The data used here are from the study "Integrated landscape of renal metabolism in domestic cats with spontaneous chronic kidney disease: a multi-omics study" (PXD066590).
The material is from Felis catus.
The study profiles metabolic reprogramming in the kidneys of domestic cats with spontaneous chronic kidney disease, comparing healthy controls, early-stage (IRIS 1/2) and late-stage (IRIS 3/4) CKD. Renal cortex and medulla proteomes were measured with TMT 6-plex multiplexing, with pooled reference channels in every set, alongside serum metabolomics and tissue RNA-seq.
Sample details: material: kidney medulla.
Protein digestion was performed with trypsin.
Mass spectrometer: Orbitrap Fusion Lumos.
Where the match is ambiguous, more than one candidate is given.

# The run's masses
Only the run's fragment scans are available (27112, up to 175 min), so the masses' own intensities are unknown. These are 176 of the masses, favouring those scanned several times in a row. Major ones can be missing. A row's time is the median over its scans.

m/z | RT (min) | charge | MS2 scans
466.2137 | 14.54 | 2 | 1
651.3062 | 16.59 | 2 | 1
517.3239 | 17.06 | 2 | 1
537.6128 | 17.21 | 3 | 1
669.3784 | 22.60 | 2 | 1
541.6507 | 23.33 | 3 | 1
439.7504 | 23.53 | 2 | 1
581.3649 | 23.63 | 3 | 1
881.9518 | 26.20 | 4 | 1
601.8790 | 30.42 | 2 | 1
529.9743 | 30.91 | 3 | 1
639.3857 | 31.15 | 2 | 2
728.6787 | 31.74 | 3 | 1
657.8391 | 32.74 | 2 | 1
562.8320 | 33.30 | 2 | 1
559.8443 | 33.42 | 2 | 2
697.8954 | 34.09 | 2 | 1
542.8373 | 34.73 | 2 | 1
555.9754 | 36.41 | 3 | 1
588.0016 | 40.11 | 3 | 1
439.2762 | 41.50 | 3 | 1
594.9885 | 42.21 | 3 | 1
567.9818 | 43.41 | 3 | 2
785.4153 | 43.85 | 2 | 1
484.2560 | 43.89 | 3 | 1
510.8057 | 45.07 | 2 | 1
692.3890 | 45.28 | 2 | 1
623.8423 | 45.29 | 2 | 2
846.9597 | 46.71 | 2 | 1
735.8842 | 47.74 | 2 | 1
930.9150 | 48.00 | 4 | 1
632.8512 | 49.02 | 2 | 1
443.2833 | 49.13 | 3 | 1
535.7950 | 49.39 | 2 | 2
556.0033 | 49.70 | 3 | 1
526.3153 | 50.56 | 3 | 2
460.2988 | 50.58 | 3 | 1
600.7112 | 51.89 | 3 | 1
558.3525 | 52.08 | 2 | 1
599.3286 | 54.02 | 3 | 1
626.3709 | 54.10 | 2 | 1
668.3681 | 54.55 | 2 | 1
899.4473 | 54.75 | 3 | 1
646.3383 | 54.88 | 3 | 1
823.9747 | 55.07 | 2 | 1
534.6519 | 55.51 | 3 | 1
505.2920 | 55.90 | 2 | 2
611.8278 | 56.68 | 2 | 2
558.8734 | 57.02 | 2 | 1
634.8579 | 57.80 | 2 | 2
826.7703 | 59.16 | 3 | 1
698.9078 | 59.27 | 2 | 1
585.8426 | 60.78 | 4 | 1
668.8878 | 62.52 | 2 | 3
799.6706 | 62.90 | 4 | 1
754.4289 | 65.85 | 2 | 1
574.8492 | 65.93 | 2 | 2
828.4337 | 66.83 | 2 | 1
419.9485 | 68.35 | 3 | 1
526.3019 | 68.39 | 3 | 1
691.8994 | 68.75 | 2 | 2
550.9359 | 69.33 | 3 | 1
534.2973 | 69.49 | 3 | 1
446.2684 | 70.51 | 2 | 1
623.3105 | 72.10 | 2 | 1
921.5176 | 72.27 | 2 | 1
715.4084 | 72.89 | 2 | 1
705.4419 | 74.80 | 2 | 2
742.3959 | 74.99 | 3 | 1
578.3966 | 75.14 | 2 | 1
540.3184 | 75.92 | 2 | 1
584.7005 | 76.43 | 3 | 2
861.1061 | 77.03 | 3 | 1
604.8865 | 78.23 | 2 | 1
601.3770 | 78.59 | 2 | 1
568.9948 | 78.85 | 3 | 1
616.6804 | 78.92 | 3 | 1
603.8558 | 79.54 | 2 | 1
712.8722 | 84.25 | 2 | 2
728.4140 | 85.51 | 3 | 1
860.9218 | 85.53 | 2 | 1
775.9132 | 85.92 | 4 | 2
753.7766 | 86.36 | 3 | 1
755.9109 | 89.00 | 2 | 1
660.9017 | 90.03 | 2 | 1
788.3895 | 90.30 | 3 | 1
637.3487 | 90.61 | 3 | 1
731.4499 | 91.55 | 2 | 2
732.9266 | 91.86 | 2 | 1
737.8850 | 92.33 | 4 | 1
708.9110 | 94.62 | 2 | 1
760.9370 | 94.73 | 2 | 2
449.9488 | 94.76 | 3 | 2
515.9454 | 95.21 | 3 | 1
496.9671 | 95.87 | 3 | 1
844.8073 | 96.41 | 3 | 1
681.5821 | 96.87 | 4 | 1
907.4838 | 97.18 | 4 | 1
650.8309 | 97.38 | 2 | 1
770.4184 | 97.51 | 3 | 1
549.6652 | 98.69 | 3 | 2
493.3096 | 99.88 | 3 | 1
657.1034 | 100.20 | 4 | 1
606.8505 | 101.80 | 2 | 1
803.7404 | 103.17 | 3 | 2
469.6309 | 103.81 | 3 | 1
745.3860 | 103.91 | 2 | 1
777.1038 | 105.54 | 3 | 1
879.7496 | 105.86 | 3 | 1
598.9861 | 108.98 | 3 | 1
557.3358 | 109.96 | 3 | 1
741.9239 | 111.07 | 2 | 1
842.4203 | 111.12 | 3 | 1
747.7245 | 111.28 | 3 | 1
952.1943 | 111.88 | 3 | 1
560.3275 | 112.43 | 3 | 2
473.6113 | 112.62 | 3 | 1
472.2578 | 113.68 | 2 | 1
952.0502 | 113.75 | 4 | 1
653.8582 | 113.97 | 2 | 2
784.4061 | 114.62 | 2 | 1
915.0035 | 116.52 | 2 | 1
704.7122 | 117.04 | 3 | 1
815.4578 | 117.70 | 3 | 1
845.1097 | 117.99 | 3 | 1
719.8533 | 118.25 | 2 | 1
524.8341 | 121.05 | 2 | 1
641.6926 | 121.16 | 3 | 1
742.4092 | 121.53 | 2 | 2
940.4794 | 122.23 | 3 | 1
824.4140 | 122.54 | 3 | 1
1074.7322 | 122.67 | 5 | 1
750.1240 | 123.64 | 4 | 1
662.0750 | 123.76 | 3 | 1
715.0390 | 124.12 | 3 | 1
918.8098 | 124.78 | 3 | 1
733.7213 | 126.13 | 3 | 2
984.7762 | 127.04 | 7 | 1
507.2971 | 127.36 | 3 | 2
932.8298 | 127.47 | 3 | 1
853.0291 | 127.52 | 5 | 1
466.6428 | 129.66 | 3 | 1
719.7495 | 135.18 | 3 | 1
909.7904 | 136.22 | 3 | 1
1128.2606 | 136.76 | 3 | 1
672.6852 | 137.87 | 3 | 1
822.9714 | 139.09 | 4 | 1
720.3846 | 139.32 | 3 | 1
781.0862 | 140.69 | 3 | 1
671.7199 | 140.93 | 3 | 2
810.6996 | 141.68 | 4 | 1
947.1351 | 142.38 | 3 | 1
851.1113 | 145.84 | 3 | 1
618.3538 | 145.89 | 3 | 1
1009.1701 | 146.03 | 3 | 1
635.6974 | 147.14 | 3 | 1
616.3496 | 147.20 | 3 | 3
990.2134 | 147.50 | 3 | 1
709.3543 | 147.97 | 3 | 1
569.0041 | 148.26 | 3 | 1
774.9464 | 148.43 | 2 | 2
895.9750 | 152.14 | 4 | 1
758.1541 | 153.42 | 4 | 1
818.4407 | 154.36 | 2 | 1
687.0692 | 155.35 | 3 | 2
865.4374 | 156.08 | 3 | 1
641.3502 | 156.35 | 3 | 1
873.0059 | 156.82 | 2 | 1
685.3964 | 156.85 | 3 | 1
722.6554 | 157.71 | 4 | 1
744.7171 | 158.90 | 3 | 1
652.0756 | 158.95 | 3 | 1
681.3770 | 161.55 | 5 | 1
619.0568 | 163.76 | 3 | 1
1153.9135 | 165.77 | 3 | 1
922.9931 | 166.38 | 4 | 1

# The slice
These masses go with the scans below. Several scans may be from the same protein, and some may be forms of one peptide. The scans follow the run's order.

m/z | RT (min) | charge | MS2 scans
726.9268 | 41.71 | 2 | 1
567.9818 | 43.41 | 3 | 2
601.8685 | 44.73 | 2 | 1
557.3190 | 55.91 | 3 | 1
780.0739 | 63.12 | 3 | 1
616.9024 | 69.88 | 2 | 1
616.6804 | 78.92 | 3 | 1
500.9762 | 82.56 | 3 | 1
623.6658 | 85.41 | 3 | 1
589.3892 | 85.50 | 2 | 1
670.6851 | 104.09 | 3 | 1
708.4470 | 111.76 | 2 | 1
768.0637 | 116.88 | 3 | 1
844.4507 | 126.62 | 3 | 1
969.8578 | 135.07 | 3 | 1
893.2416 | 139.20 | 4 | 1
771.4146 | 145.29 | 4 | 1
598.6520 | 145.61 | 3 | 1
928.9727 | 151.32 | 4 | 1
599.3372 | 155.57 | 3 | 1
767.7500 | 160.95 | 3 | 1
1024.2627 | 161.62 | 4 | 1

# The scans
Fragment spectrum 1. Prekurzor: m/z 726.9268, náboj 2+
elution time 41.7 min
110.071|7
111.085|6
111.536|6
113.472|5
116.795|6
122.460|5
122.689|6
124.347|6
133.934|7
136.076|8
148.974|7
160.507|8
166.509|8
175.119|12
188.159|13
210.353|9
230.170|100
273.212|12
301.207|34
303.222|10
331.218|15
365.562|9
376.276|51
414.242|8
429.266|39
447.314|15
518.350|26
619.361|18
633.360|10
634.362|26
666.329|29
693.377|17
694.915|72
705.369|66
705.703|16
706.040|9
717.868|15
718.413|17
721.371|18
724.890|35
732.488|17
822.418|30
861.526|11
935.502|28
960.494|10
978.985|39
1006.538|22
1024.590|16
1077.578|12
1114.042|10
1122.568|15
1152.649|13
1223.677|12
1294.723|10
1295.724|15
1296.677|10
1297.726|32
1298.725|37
Candidate: [TMT6plex]-AQYETIAAK[TMT6plex]
Confidence in the match: 0.99
Fragment ions: {"intact tag": 230.170, "y1": 376.276, "b2": 429.266, "b1": 301.207, "b5": 822.418, "b6": 935.502, "y3": 518.350, "b7": 1006.538, "b4": 721.371, "p-NH3^2": 718.413, "y5": 732.488, "a4": 693.377, "y7": 1024.590, "y2": 447.314, "y8": 1152.649, "b8": 1077.578, "a1": 273.212, "y6": 861.526, "immonium Y": 136.076}

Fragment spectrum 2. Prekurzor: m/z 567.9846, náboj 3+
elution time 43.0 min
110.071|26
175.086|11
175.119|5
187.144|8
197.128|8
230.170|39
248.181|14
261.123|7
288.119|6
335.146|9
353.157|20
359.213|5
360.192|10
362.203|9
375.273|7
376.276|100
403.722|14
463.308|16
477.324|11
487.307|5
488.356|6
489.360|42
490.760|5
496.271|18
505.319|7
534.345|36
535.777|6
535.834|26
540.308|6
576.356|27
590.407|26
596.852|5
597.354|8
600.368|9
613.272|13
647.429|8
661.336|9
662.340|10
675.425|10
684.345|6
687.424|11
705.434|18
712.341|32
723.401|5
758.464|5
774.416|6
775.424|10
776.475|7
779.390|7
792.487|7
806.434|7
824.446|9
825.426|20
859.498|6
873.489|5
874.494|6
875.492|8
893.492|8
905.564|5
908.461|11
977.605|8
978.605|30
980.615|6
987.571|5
Candidate: SQHPYVLTADTLK[TMT6plex]
Confidence in the match: 0.99
Fragment ions: {"y1": 376.276, "y2": 489.360, "intact tag": 230.170, "b6": 712.341, "y3": 590.407, "immonium H": 110.071, "b3": 353.157, "b7": 825.426, "y4": 705.434, "b5": 613.272, "b8-H2O": 908.461, "y4-H2O": 687.424, "int(PYV)": 360.192, "b3-H2O": 335.146, "int(PY)": 261.123, "y5": 776.475, "a6": 684.345, "int(TAD)": 288.119, "y5-H2O": 758.464}

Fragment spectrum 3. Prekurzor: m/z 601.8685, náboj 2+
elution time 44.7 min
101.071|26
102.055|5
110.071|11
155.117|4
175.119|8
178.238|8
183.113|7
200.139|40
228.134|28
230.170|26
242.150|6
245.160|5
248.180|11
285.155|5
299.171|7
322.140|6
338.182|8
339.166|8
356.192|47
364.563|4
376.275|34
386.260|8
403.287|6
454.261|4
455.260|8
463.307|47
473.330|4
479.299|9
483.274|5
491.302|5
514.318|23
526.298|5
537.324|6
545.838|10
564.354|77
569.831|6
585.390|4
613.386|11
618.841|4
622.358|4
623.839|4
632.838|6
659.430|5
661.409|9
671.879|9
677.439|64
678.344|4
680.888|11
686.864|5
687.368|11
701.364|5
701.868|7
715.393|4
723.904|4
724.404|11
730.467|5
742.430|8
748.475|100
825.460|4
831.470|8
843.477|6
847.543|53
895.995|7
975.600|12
Candidate: NLQVALTSK[TMT6plex]
Confidence in the match: 0.99
Fragment ions: {"y5": 748.475, "y3": 564.354, "y4": 677.439, "y6": 847.543, "y2": 463.307, "b3": 356.192, "a2": 200.139, "y1": 376.275, "b2": 228.134, "immonium Q": 101.071, "intact tag": 230.170, "y7": 975.600, "y7-H2O^2": 479.299, "b3-NH3": 339.166, "b4": 455.260, "b3-H2O": 338.182, "int(QVA)": 299.171, "int(LQ)": 242.150, "y5-H2O": 730.467, "y4-H2O": 659.430, "b5": 526.298, "b6-NH3": 622.358}

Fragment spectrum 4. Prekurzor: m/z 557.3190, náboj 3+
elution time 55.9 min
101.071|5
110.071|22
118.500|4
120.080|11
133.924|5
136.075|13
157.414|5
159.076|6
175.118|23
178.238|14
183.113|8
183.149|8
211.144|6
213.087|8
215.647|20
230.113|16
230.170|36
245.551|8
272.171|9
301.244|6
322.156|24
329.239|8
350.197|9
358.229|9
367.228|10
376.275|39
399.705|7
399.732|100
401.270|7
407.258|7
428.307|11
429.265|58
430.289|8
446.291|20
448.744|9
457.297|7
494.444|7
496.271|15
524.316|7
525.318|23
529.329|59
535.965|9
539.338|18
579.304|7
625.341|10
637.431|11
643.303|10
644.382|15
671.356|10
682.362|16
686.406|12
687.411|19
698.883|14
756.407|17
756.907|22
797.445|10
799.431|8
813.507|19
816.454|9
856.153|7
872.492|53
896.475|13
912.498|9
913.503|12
Candidate: [TMT6plex]-VVESLDVGPDRVR
Confidence in the match: 0.99
Fragment ions: {"y7^2": 399.732, "b6": 872.492, "intact tag": 230.170, "y1": 175.118, "y3^2": 215.647, "b3-H2O": 539.338, "y6-NH3": 682.362, "b4": 644.382, "b11^2": 698.883, "b2": 428.307, "y12^2": 671.356, "y5-NH3": 625.341, "y6^2": 350.197, "b1": 329.239, "y3": 430.289, "a1": 301.244}

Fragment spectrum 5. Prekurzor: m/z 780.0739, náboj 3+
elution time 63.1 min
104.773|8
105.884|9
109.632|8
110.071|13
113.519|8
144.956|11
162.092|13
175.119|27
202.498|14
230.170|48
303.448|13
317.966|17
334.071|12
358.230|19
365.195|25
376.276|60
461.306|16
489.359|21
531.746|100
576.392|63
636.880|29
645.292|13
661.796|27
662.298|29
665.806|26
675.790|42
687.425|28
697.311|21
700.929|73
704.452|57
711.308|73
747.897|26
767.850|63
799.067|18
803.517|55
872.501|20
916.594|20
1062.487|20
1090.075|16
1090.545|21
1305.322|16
Candidate: [TMT6plex]-GNRGDSMDQC[Carbamidomethyl]ALVQSIK[TMT6plex] isolated at M+1
Confidence in the match: 0.99
Fragment ions: {"b8^2": 531.746, "b11^2": 711.308, "y3": 576.392, "b12^2": 767.850, "y1": 376.276, "y4": 704.452, "y5": 803.517, "intact tag": 230.170, "b10^2": 675.790, "y4-NH3": 687.425, "b5^2": 365.195, "y2": 489.359, "b8": 1062.487, "y6": 916.594}

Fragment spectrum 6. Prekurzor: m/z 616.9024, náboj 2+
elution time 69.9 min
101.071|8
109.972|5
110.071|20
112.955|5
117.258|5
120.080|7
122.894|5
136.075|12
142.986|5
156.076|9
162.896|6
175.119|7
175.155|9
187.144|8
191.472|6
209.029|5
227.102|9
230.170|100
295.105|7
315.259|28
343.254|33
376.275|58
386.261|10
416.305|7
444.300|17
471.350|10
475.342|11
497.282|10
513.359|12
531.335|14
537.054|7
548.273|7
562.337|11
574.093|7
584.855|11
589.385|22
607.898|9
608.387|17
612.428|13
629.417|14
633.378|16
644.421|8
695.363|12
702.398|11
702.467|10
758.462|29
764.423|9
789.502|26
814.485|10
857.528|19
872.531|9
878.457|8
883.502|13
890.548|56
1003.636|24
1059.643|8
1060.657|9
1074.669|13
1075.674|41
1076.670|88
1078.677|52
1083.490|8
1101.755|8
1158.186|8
Candidate: [TMT6plex]-LTSLNVK[TMT6plex]
Confidence in the match: 0.99
Fragment ions: {"intact tag": 230.170, "y1": 376.275, "y6": 890.548, "b1": 343.254, "b5": 758.462, "a1": 315.259, "y5": 789.502, "y3": 589.385, "b6": 857.528, "p-NH3^2": 608.387, "b2": 444.300, "b3": 531.335, "y2": 475.342, "y4": 702.467, "p-H2O^2": 607.898, "y6-H2O": 872.531, "b4": 644.421, "a2": 416.305}

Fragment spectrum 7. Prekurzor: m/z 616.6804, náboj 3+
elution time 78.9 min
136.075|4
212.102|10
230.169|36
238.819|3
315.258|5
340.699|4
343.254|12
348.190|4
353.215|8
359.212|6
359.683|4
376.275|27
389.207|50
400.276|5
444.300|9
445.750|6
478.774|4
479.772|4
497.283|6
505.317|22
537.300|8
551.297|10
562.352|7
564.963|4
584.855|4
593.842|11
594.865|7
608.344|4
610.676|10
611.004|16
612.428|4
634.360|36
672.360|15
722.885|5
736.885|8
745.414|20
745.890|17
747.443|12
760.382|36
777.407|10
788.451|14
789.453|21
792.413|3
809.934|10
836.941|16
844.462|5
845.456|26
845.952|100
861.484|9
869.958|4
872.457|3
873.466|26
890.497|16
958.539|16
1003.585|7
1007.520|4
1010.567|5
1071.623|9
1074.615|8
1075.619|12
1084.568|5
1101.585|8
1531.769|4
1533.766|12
Candidate: [TMT6plex]-EFRDLPNIEEK[TMT6plex]
Confidence in the match: 0.99
Fragment ions: {"b4^2": 389.207, "b4-NH3": 760.382, "y3": 634.360, "intact tag": 230.169, "y1": 376.275, "b5-NH3": 873.466, "y2": 505.317, "y10^2": 745.414, "b5": 890.497, "y6": 958.539, "p-NH3^3": 611.004, "b9^2": 672.360, "y4": 747.443, "b4": 777.407, "int(PN)": 212.102, "b7^2": 551.297, "p-H2O^3": 610.676, "y7": 1071.623, "y5": 861.484, "b10^2": 736.885, "b7": 1101.585, "b5^2": 445.750, "b1": 359.212, "y5-NH3": 844.462, "b7-NH3": 1084.568, "y6^2": 479.772}

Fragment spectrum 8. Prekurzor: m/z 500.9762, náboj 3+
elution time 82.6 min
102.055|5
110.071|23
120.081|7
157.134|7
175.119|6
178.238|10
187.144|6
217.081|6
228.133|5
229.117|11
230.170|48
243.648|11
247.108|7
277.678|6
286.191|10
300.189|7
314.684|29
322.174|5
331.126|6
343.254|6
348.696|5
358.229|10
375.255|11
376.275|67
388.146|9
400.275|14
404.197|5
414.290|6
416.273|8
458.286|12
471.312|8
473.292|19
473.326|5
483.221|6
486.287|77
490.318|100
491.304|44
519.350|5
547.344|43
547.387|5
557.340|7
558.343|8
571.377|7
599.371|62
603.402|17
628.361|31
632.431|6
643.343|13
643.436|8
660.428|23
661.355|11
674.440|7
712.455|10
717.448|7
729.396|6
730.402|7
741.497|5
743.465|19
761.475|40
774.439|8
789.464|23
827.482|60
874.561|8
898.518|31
Candidate: [TMT6plex]-QQIIDAINK[TMT6plex]
Confidence in the match: 0.99
Fragment ions: {"y2": 490.318, "b2": 486.287, "y1": 376.275, "b3": 599.371, "b5": 827.482, "intact tag": 230.170, "b6": 898.518, "y5": 789.464, "y2-NH3": 473.292, "y3": 603.402, "int(ID)": 229.117, "b4": 712.455, "b1": 358.229, "a3": 571.377, "y4": 674.440, "int(IN)": 228.133}

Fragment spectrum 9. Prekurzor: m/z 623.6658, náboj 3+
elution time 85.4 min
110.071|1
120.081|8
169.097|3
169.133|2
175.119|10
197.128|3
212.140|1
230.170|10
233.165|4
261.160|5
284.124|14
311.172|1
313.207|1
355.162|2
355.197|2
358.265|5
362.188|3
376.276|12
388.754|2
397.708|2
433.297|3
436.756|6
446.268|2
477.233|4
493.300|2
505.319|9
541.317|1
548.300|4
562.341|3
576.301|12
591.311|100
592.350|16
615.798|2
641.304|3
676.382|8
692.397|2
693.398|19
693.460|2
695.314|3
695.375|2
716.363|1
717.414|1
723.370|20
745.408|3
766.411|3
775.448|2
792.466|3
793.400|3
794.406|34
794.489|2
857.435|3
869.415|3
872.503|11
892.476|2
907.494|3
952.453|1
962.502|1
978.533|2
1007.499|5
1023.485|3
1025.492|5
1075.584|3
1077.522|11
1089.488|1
Candidate: [TMT6plex]-SC[Carbamidomethyl]VFAPADVTSEK[TMT6plex]
Confidence in the match: 0.99
Fragment ions: {"b5": 794.406, "b4": 723.370, "y4": 693.398, "y3": 592.350, "int(PAD)": 284.124, "y1": 376.276, "b3": 576.301, "b8": 1077.522, "intact tag": 230.170, "y2": 505.319, "immonium F": 120.081, "y1-H2O": 358.265, "b2": 477.233, "y6": 907.494, "a5": 766.411, "y8": 1075.584, "y5": 792.466, "int(AP)": 169.097, "y7": 978.533, "int(APAD)": 355.162, "a4": 695.375, "b7": 962.502}

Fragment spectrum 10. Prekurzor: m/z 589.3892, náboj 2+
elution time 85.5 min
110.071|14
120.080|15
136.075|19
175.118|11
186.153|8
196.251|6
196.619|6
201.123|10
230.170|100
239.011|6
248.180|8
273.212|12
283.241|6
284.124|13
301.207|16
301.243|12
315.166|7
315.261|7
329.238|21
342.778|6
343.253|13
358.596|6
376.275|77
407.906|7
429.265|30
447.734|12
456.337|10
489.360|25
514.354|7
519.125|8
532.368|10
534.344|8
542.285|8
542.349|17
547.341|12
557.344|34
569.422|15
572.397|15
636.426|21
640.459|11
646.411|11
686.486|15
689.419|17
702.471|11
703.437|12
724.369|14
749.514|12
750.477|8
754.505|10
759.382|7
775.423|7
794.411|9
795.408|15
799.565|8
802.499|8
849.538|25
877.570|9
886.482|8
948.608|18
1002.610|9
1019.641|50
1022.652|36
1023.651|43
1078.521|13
Candidate: [TMT6plex]-VFAVGVK[TMT6plex]
Confidence in the match: 0.95
Fragment ions: {"intact tag": 230.170, "y1": 376.275, "y6": 849.538, "b1": 329.238, "immonium F": 120.080, "a1": 301.243, "b5": 703.437, "b3": 547.341, "b4": 646.411, "y5": 702.471, "y3": 532.368, "b6": 802.499, "y3-H2O": 514.354}

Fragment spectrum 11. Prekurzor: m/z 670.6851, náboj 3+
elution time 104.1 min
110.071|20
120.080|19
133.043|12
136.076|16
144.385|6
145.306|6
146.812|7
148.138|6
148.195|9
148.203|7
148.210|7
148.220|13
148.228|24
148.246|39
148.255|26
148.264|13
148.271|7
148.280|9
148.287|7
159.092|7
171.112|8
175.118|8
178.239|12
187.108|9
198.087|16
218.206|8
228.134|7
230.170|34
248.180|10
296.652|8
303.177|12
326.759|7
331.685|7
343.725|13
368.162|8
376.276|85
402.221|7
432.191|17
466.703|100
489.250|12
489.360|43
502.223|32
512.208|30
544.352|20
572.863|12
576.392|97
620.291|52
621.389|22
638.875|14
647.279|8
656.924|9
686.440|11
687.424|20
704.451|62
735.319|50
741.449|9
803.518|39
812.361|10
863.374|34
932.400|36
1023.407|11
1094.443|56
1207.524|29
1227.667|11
Candidate: [TMT6plex]-GDSMDQC[Carbamidomethyl]ALVQSIK[TMT6plex]
Confidence in the match: 0.99
Fragment ions: {"y3": 576.392, "y1": 376.276, "y4": 704.451, "b8": 1094.443, "b4": 620.291, "b5": 735.319, "y2": 489.360, "y5": 803.518, "intact tag": 230.170, "b6": 863.374, "b9": 1207.524, "y4-NH3": 687.424, "y4-H2O^2": 343.725, "immonium C(cam)": 133.043, "b3": 489.250, "b7": 1023.407, "y4-H2O": 686.440, "b2": 402.221, "int(VQ)": 228.134}

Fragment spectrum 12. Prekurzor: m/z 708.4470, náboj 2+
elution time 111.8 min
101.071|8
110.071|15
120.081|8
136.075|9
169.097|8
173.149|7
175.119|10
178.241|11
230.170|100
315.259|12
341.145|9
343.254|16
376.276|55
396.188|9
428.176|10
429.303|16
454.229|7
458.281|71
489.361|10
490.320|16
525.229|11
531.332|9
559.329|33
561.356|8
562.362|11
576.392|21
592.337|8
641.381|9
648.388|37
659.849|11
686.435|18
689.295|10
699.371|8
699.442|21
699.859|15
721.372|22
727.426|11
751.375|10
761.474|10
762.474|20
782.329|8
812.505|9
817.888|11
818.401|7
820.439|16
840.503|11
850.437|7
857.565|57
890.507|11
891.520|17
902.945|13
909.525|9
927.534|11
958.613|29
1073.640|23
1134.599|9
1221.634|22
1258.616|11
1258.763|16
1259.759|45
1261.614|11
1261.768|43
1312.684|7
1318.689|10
Candidate: [TMT6plex]-LDTPALSLK[TMT6plex]
Confidence in the match: 0.99
Fragment ions: {"intact tag": 230.170, "b2": 458.281, "y6": 857.565, "y1": 376.276, "b3": 559.329, "y7": 958.613, "y8": 1073.640, "p-H2O^2": 699.442, "y3": 576.392, "b1": 343.254, "a1": 315.259, "b6": 840.503, "b7": 927.534, "y2": 489.361, "a3": 531.332, "a6": 812.505, "b7-H2O": 909.525}

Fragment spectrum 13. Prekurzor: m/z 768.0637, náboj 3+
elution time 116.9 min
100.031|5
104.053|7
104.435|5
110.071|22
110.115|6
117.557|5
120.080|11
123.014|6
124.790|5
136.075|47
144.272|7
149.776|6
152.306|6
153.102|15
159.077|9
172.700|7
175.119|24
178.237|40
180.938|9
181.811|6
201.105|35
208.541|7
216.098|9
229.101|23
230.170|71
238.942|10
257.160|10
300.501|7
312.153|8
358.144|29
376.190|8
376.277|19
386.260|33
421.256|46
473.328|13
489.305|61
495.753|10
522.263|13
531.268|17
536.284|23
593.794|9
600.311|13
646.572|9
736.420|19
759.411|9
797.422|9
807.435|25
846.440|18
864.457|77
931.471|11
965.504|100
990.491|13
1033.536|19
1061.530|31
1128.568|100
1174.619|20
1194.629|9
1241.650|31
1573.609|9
Candidate: MK[TMT6plex]PMEGSALYTGSALDFVR
Confidence in the match: 0.99
Fragment ions: {"y9": 965.504, "y10": 1128.568, "y8": 864.457, "intact tag": 230.170, "b2": 489.305, "immonium Y": 136.075, "y3": 421.256, "int(PM-CO)": 201.105, "y11": 1241.650, "b8": 1061.530, "int(PME)": 358.144, "y7": 807.435, "y1": 175.119, "int(PM)": 229.101, "y4": 536.284, "b9": 1174.619, "a8": 1033.536, "b5": 846.440, "b8^2": 531.268, "b8-H2O^2": 522.263, "b7": 990.491, "immonium F": 120.080, "b7^2": 495.753, "y2-NH3": 257.160, "int(GSA)": 216.098, "int(SA)": 159.077, "immonium M": 104.053}

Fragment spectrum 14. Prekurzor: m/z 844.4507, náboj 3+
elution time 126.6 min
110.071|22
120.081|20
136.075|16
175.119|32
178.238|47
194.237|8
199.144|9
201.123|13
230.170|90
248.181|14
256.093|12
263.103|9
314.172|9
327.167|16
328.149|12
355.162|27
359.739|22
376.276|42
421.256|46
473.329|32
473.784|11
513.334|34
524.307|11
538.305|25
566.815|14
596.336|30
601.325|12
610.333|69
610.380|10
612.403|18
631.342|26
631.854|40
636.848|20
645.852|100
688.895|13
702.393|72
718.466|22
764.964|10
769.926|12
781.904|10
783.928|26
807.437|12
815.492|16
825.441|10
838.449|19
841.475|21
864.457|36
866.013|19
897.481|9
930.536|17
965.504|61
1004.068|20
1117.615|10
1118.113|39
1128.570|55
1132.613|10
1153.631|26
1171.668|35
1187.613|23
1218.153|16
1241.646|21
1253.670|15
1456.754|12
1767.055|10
Compared with scan 13, the neutral mass is about 229.16 Da heavier. The peaks in common include scan 13's y1, y3, y7, y8, y9, y10 and y11. Shifted by that mass, divided by the ion's charge: that scan's b2 to 718.466, b7^2 to 610.333, b8^2 to 645.852.
Candidate: [TMT6plex]-MK[TMT6plex]PMEGSALYTGSALDFVR
Confidence in the match: 0.99
Fragment ions: {"b8^2": 645.852, "intact tag": 230.170, "b9^2": 702.393, "b7^2": 610.333, "y9": 965.504, "y10": 1128.570, "y3": 421.256, "y8": 864.457, "y1": 175.119, "b10^2": 783.928, "b5^2": 538.305, "b2": 718.466, "b2^2": 359.739, "y11": 1241.646, "immonium F": 120.081, "b8-H2O^2": 636.848, "p-H2O^3": 838.449, "immonium Y": 136.075, "b6^2": 566.815, "y7": 807.437, "b7-H2O^2": 601.325, "y14": 1456.754, "b4^2": 473.784, "b11-H2O^2": 825.441, "b6": 1132.613, "int(DF)": 263.103}

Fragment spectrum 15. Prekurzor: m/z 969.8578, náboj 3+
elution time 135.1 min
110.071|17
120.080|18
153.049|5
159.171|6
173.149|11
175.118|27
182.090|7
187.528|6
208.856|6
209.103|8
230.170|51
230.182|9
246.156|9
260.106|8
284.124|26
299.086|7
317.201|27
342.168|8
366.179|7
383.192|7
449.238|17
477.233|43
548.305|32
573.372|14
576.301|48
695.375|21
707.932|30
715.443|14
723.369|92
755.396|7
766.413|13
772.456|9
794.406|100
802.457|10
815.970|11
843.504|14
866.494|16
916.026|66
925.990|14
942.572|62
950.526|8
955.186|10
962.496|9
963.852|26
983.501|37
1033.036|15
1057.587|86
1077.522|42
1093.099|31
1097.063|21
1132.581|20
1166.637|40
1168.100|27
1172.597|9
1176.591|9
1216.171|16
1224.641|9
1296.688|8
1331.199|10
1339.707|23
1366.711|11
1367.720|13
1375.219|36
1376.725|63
Compared with scan 9, the neutral mass is about 1038.58 Da heavier. Recurring here: that scan's b2, b3, b4, b5, b7 and b8.
Candidate: [TMT6plex]-SC[Carbamidomethyl]VFAPADVTSEK[TMT6plex]DVQAALTLAR
Confidence in the match: 0.99
Fragment ions: {"b5": 794.406, "b4": 723.369, "y15^2": 916.026, "y9": 942.572, "intact tag": 230.170, "b3": 576.301, "b2": 477.233, "b8": 1077.522, "y20^2": 1166.637, "b14^2": 983.501, "a3": 548.305, "y19^2": 1093.099, "y11^2": 707.932, "y1": 175.118, "b18^2": 1168.100, "b1": 317.201, "p-H2O^3": 963.852, "int(PAD)": 284.124, "b16^2": 1097.063, "a4": 695.375, "b17^2": 1132.581, "immonium F": 120.080, "a2": 449.238, "y21^2": 1216.171, "y14^2": 866.494, "b15^2": 1033.036, "y5": 573.372, "y7": 715.443, "b13^2": 925.990, "y8": 843.504, "a5": 766.413, "y13^2": 815.970, "y2": 246.156, "b19^2": 1224.641, "y12^2": 772.456, "b9": 1176.591, "b7": 962.496, "int(C[Carbamidomethyl]V)": 260.106, "int(PADV)": 383.192}

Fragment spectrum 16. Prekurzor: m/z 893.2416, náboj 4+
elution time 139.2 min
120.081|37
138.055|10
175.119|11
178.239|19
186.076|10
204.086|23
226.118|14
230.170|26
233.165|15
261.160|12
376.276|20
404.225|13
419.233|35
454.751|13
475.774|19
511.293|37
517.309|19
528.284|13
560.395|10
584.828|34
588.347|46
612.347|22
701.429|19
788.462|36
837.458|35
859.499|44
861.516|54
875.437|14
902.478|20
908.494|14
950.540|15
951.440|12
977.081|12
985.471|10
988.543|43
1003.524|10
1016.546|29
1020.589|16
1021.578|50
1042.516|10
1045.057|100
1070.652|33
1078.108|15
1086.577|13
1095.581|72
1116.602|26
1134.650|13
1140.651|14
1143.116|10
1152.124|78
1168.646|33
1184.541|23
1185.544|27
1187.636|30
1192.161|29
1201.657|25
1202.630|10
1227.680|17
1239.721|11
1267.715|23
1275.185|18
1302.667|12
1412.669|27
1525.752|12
Candidate: LDQRVPQIAFVITGGK[TMT6plex]SVEDAQEASLALTQR
Confidence in the match: 0.99
Fragment ions: {"y18^2": 1045.057, "y20^2": 1152.124, "y19^2": 1095.581, "b9": 1021.578, "y5": 588.347, "y8": 859.499, "y9": 988.543, "b9^2": 511.293, "immonium F": 120.081, "y7": 788.462, "b7": 837.458, "b7^2": 419.233, "b10^2": 584.828, "b10": 1168.646, "y11": 1187.636, "b20^2": 1192.161, "y17^2": 1016.546, "y10": 1116.602, "intact tag": 230.170, "y21^2": 1201.657, "b11": 1267.715, "b5": 612.347, "y4": 517.309, "b8^2": 475.774, "y6": 701.429, "y22^2": 1275.185, "b21^2": 1227.680, "b17^2": 1020.589, "b8": 950.540, "int(PQ)": 226.118, "a10": 1140.651, "b19^2": 1134.650, "y3": 404.225, "y19-H2O^2": 1086.577, "y12": 1302.667, "b16^2": 977.081, "a11": 1239.721, "y1": 175.119, "y20-H2O^2": 1143.116}

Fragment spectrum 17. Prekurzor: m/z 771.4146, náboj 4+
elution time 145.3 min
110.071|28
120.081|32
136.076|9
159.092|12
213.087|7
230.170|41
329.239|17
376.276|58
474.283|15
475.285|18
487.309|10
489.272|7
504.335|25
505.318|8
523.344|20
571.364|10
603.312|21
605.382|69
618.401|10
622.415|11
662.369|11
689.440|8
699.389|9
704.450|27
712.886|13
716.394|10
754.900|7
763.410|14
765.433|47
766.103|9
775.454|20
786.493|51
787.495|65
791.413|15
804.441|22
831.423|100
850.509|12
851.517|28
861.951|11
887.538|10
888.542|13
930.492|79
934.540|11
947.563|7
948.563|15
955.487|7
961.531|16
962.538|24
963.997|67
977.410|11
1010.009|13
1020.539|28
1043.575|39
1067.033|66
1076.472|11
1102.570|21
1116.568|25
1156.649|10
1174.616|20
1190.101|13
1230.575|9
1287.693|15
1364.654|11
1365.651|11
Candidate: [TMT6plex]-VC[Carbamidomethyl]NLDVILGFDGSRDQNVFVTQK[TMT6plex]
Confidence in the match: 0.99
Fragment ions: {"b5": 831.423, "b6": 930.492, "y3": 605.382, "y15^2": 963.997, "b17^2": 1067.033, "y1": 376.276, "intact tag": 230.170, "b7": 1043.575, "immonium F": 120.081, "y16^2": 1020.539, "y5": 851.517, "y4": 704.450, "b18^2": 1116.568, "y2": 504.335, "y12^2": 804.441, "b3": 603.312, "b1": 329.239, "b16^2": 1010.009, "b19^2": 1190.101, "y13^2": 861.951, "b4": 716.394, "y2-NH3": 487.309, "b8": 1156.649, "y15-NH3^2": 955.487, "b2": 489.272}

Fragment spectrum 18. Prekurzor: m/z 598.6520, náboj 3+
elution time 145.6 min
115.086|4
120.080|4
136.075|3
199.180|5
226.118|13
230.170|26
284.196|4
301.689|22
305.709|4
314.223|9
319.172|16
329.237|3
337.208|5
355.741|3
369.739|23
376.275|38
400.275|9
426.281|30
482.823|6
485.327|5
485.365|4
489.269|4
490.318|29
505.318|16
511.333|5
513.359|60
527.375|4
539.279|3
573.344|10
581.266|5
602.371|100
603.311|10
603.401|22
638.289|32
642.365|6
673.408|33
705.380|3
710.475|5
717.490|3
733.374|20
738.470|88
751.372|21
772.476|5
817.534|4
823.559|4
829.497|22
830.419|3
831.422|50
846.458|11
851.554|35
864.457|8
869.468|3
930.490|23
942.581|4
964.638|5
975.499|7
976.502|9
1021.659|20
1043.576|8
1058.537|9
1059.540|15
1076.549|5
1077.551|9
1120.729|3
Compared with scan 17, the neutral mass is about 1288.70 Da lighter. Recurring here: that scan's b1, b2, b3, b5, b6 and b7.
Candidate: [TMT6plex]-VC[Carbamidomethyl]NLDVILGFDGSR
Confidence in the match: 0.99
Fragment ions: {"b5": 831.422, "y6": 638.289, "intact tag": 230.170, "b6": 930.490, "y7": 751.372, "y3": 319.172, "b3": 603.311, "y8": 864.457, "b7": 1043.576, "y5": 581.266, "b2": 489.269, "immonium F": 120.080, "int(ILG)": 284.196, "b1": 329.237}

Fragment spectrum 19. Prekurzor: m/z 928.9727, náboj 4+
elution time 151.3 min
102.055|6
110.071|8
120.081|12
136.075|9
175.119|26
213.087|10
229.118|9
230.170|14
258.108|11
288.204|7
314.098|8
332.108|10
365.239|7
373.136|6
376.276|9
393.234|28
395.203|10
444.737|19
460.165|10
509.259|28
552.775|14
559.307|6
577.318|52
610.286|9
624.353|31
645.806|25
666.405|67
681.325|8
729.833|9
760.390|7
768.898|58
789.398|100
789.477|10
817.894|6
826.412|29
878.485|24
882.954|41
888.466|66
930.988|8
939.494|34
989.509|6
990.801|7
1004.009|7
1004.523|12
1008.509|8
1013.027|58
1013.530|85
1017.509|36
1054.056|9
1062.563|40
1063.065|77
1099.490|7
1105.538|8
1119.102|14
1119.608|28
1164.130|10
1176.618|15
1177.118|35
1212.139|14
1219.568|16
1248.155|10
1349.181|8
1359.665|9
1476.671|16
Candidate: [TMT6plex]-YPSPDVESDAADIVFLIDSSDNVRPDGIAHIR
Confidence in the match: 0.99
Fragment ions: {"b5": 789.398, "y18^2 M+1": 1013.530, "y19^2 M+1": 1063.065, "y6": 666.405, "b6": 888.466, "y14^2": 768.898, "y18^2": 1013.027, "b3": 577.318, "y16^2": 882.954, "y19^2": 1062.563, "b7": 1017.509, "y21^2 M+1": 1177.118, "y17^2": 939.494, "y11^2": 624.353, "y15^2": 826.412, "y20^2 M+1": 1119.608, "b1": 393.234, "y1": 175.119, "y8": 878.485, "b9": 1219.568, "b12": 1476.671, "y21^2": 1176.618, "y20^2": 1119.102, "y22^2": 1212.139, "intact tag": 230.170, "y18-NH3^2": 1004.523, "immonium F": 120.081, "int(DAA)": 258.108, "int(ESD)": 332.108, "int(PD)": 213.087, "y19-NH3^2": 1054.056, "int(VE)": 229.118, "immonium Y": 136.075, "y17-NH3^2": 930.988, "int(ESD-H2O)": 314.098, "immonium H": 110.071, "y14-NH3^2": 760.390, "a1": 365.239, "y2": 288.204, "y15-NH3^2": 817.894, "a7": 989.509, "b3-H2O": 559.307, "immonium E": 102.055, "int(DAAD)": 373.136}

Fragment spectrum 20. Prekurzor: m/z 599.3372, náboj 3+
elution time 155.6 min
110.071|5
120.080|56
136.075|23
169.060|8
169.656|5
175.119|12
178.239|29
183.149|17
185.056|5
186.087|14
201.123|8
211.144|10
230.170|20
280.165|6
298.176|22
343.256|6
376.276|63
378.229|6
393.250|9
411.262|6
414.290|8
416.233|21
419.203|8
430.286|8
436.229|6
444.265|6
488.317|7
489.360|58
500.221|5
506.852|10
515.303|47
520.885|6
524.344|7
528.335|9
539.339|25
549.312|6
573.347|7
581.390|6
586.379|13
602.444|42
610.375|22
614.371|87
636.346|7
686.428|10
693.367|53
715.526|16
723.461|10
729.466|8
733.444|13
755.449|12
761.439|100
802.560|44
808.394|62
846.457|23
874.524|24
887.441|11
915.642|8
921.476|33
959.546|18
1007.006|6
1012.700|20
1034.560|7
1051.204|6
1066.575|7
Candidate: [TMT6plex]-ADVVFLLDGSINFR isolated at M+1
Confidence in the match: 0.99
Fragment ions: {"b5": 761.439, "b4": 614.371, "y7": 808.394, "immonium F": 120.080, "y6": 693.367, "b3": 515.303, "y8": 921.476, "b6": 874.524, "b2": 416.233, "intact tag": 230.170, "a4": 586.379, "a5": 733.444, "y1": 175.119, "int(SI)": 201.123, "y3-NH3": 419.203, "y9": 1034.560, "y5": 636.346, "y3": 436.229, "y4": 549.312}

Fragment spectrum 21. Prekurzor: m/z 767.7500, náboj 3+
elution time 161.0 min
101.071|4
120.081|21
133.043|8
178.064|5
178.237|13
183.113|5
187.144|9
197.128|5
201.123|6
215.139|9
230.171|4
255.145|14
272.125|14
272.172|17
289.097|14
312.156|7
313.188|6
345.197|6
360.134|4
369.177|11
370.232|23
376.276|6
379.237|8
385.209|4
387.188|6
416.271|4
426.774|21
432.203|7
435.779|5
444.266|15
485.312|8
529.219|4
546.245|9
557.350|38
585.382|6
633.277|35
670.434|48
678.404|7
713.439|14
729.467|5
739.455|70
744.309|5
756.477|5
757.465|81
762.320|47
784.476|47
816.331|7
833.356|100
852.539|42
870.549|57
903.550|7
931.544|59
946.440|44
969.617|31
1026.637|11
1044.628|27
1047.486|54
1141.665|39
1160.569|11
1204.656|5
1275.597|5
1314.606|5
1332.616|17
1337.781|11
Candidate: [TMT6plex]-DVLLSIVGDLTIAESNC[Carbamidomethyl]PR
Confidence in the match: 0.99
Fragment ions: {"y7": 833.356, "b5": 757.465, "b5-H2O": 739.455, "b6": 870.549, "y9": 1047.486, "b4": 670.434, "y6": 762.320, "y8": 946.440, "b6-H2O": 852.539, "b9": 1141.665, "b3": 557.350, "y5": 633.277, "b7": 969.617, "y2": 272.172, "y12": 1332.616, "b2": 444.266, "y2-NH3": 255.145, "int(VGD)": 272.125, "b11-H2O": 1337.781, "b8": 1026.637, "y10": 1160.569, "y4": 546.245, "int(LT-CO)": 187.144, "int(LT)": 215.139, "immonium C(cam)": 133.043, "y3": 432.203, "y7-NH3": 816.331, "int(LS)": 201.123, "b1": 345.197, "int(GDLT)": 387.188, "y11": 1275.597, "int(LT-H2O)": 197.128, "a5": 729.467, "int(LS-H2O)": 183.113, "y12-H2O": 1314.606, "y6-H2O": 744.309, "intact tag": 230.171, "a2": 416.271, "int(IVGD)": 385.209, "y4-NH3": 529.219}

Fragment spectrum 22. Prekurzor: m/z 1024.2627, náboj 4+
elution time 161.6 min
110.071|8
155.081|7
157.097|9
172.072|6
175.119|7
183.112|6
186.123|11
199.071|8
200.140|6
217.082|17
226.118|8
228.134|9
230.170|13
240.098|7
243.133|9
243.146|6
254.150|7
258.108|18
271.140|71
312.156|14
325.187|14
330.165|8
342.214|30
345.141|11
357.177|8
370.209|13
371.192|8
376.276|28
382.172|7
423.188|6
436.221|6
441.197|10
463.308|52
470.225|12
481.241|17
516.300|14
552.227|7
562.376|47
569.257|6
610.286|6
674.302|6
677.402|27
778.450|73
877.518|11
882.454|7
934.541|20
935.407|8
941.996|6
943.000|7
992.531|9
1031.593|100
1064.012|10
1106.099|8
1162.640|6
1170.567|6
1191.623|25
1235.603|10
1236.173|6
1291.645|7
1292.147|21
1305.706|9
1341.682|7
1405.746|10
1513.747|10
Candidate: VGNVQELSELSEQVLETLHDAMHETLC[Carbamidomethyl]PGVTDVSK[TMT6plex]
Confidence in the match: 0.90
Fragment ions: {"y8": 1031.593, "y5": 778.450, "b3": 271.140, "y2": 463.308, "y3": 562.376, "a4": 342.214, "y1": 376.276, "y4": 677.402, "y9": 1191.623, "y21^2 M+1": 1292.147, "y7": 934.541, "int(QE)": 258.108, "int(SE)": 217.082, "b5-NH3": 481.241, "y8^2": 516.300, "int(ELS-H2O)": 312.156, "intact tag": 230.170, "b4": 370.209, "int(PGVTD)": 470.225, "int(SEQ)": 345.141, "y6": 877.518, "y11": 1405.746, "int(VQ)": 228.134, "b2": 157.097, "int(EL)": 243.133, "int(ELS)": 330.165, "int(QEL)": 371.192, "int(VQE)": 357.177, "int(SE-H2O)": 199.071, "immonium H": 110.071, "int(QE-H2O)": 240.098, "int(PG)": 155.081, "y21^2": 1291.645, "int(PGV)": 254.150, "b6-NH3": 610.286, "int(VQ-CO)": 200.140, "int(GN)": 172.072, "a3": 243.146}

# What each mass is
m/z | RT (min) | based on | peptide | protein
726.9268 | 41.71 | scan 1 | [TMT6plex]-AQYETIAAK[TMT6plex] | DES
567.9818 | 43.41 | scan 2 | SQHPYVLTADTLK[TMT6plex] | COL6A3
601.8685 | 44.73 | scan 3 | NLQVALTSK[TMT6plex] | COL6A3
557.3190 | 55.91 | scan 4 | [TMT6plex]-VVESLDVGPDRVR | COL6A3
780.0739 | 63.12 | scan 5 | [TMT6plex]-GNRGDSMDQC[Carbamidomethyl]ALVQSIK[TMT6plex] isolated at M+1 | COL6A3
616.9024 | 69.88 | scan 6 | [TMT6plex]-LTSLNVK[TMT6plex] | PTBP1
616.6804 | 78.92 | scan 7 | [TMT6plex]-EFRDLPNIEEK[TMT6plex] | COL6A3
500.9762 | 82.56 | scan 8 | [TMT6plex]-QQIIDAINK[TMT6plex] | COL6A3
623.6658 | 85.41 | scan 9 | [TMT6plex]-SC[Carbamidomethyl]VFAPADVTSEK[TMT6plex] | HSD17B10
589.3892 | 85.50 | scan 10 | [TMT6plex]-VFAVGVK[TMT6plex] | COL6A3
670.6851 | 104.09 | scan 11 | [TMT6plex]-GDSMDQC[Carbamidomethyl]ALVQSIK[TMT6plex] | COL6A3
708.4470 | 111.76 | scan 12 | [TMT6plex]-LDTPALSLK[TMT6plex] | COL6A3
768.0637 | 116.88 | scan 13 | MK[TMT6plex]PMEGSALYTGSALDFVR | COL6A3
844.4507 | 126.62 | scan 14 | [TMT6plex]-MK[TMT6plex]PMEGSALYTGSALDFVR | COL6A3
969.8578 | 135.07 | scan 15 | [TMT6plex]-SC[Carbamidomethyl]VFAPADVTSEK[TMT6plex]DVQAALTLAR | HSD17B10
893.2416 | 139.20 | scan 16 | LDQRVPQIAFVITGGK[TMT6plex]SVEDAQEASLALTQR | COL6A3
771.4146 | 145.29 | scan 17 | [TMT6plex]-VC[Carbamidomethyl]NLDVILGFDGSRDQNVFVTQK[TMT6plex] | COL6A3
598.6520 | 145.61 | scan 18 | [TMT6plex]-VC[Carbamidomethyl]NLDVILGFDGSR | COL6A3
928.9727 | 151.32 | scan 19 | [TMT6plex]-YPSPDVESDAADIVFLIDSSDNVRPDGIAHIR | COL6A3
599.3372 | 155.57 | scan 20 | [TMT6plex]-ADVVFLLDGSINFR isolated at M+1 | COL6A3
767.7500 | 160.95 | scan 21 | [TMT6plex]-DVLLSIVGDLTIAESNC[Carbamidomethyl]PR | COL6A3
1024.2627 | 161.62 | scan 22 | VGNVQELSELSEQVLETLHDAMHETLC[Carbamidomethyl]PGVTDVSK[TMT6plex] | COL6A3

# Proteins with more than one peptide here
- Scans 2, 3, 4, 5, 7, 8, 10, 11, 12, 13, 14, 16, 17, 18, 19, 20, 21 and 22: 17 peptides of Collagen type VI alpha 3 chain (COL6A3, A0ABI7X184). These scans cover residues 309-327, 750-758, 848-860, 1219-1250, 1392-1402, 1432-1445, 1494-1502, 1533-1563, 1567-1573, 1593-1650, 1713-1725, 2162-2178, 2217-2235 and 2269-2277 of its 2972 residues.
- Scans 9 and 15: 2 peptides of Ketoreductase domain-containing protein (HSD17B10, A0ABI7W894). These scans cover residues 57-79 of its 261 residues.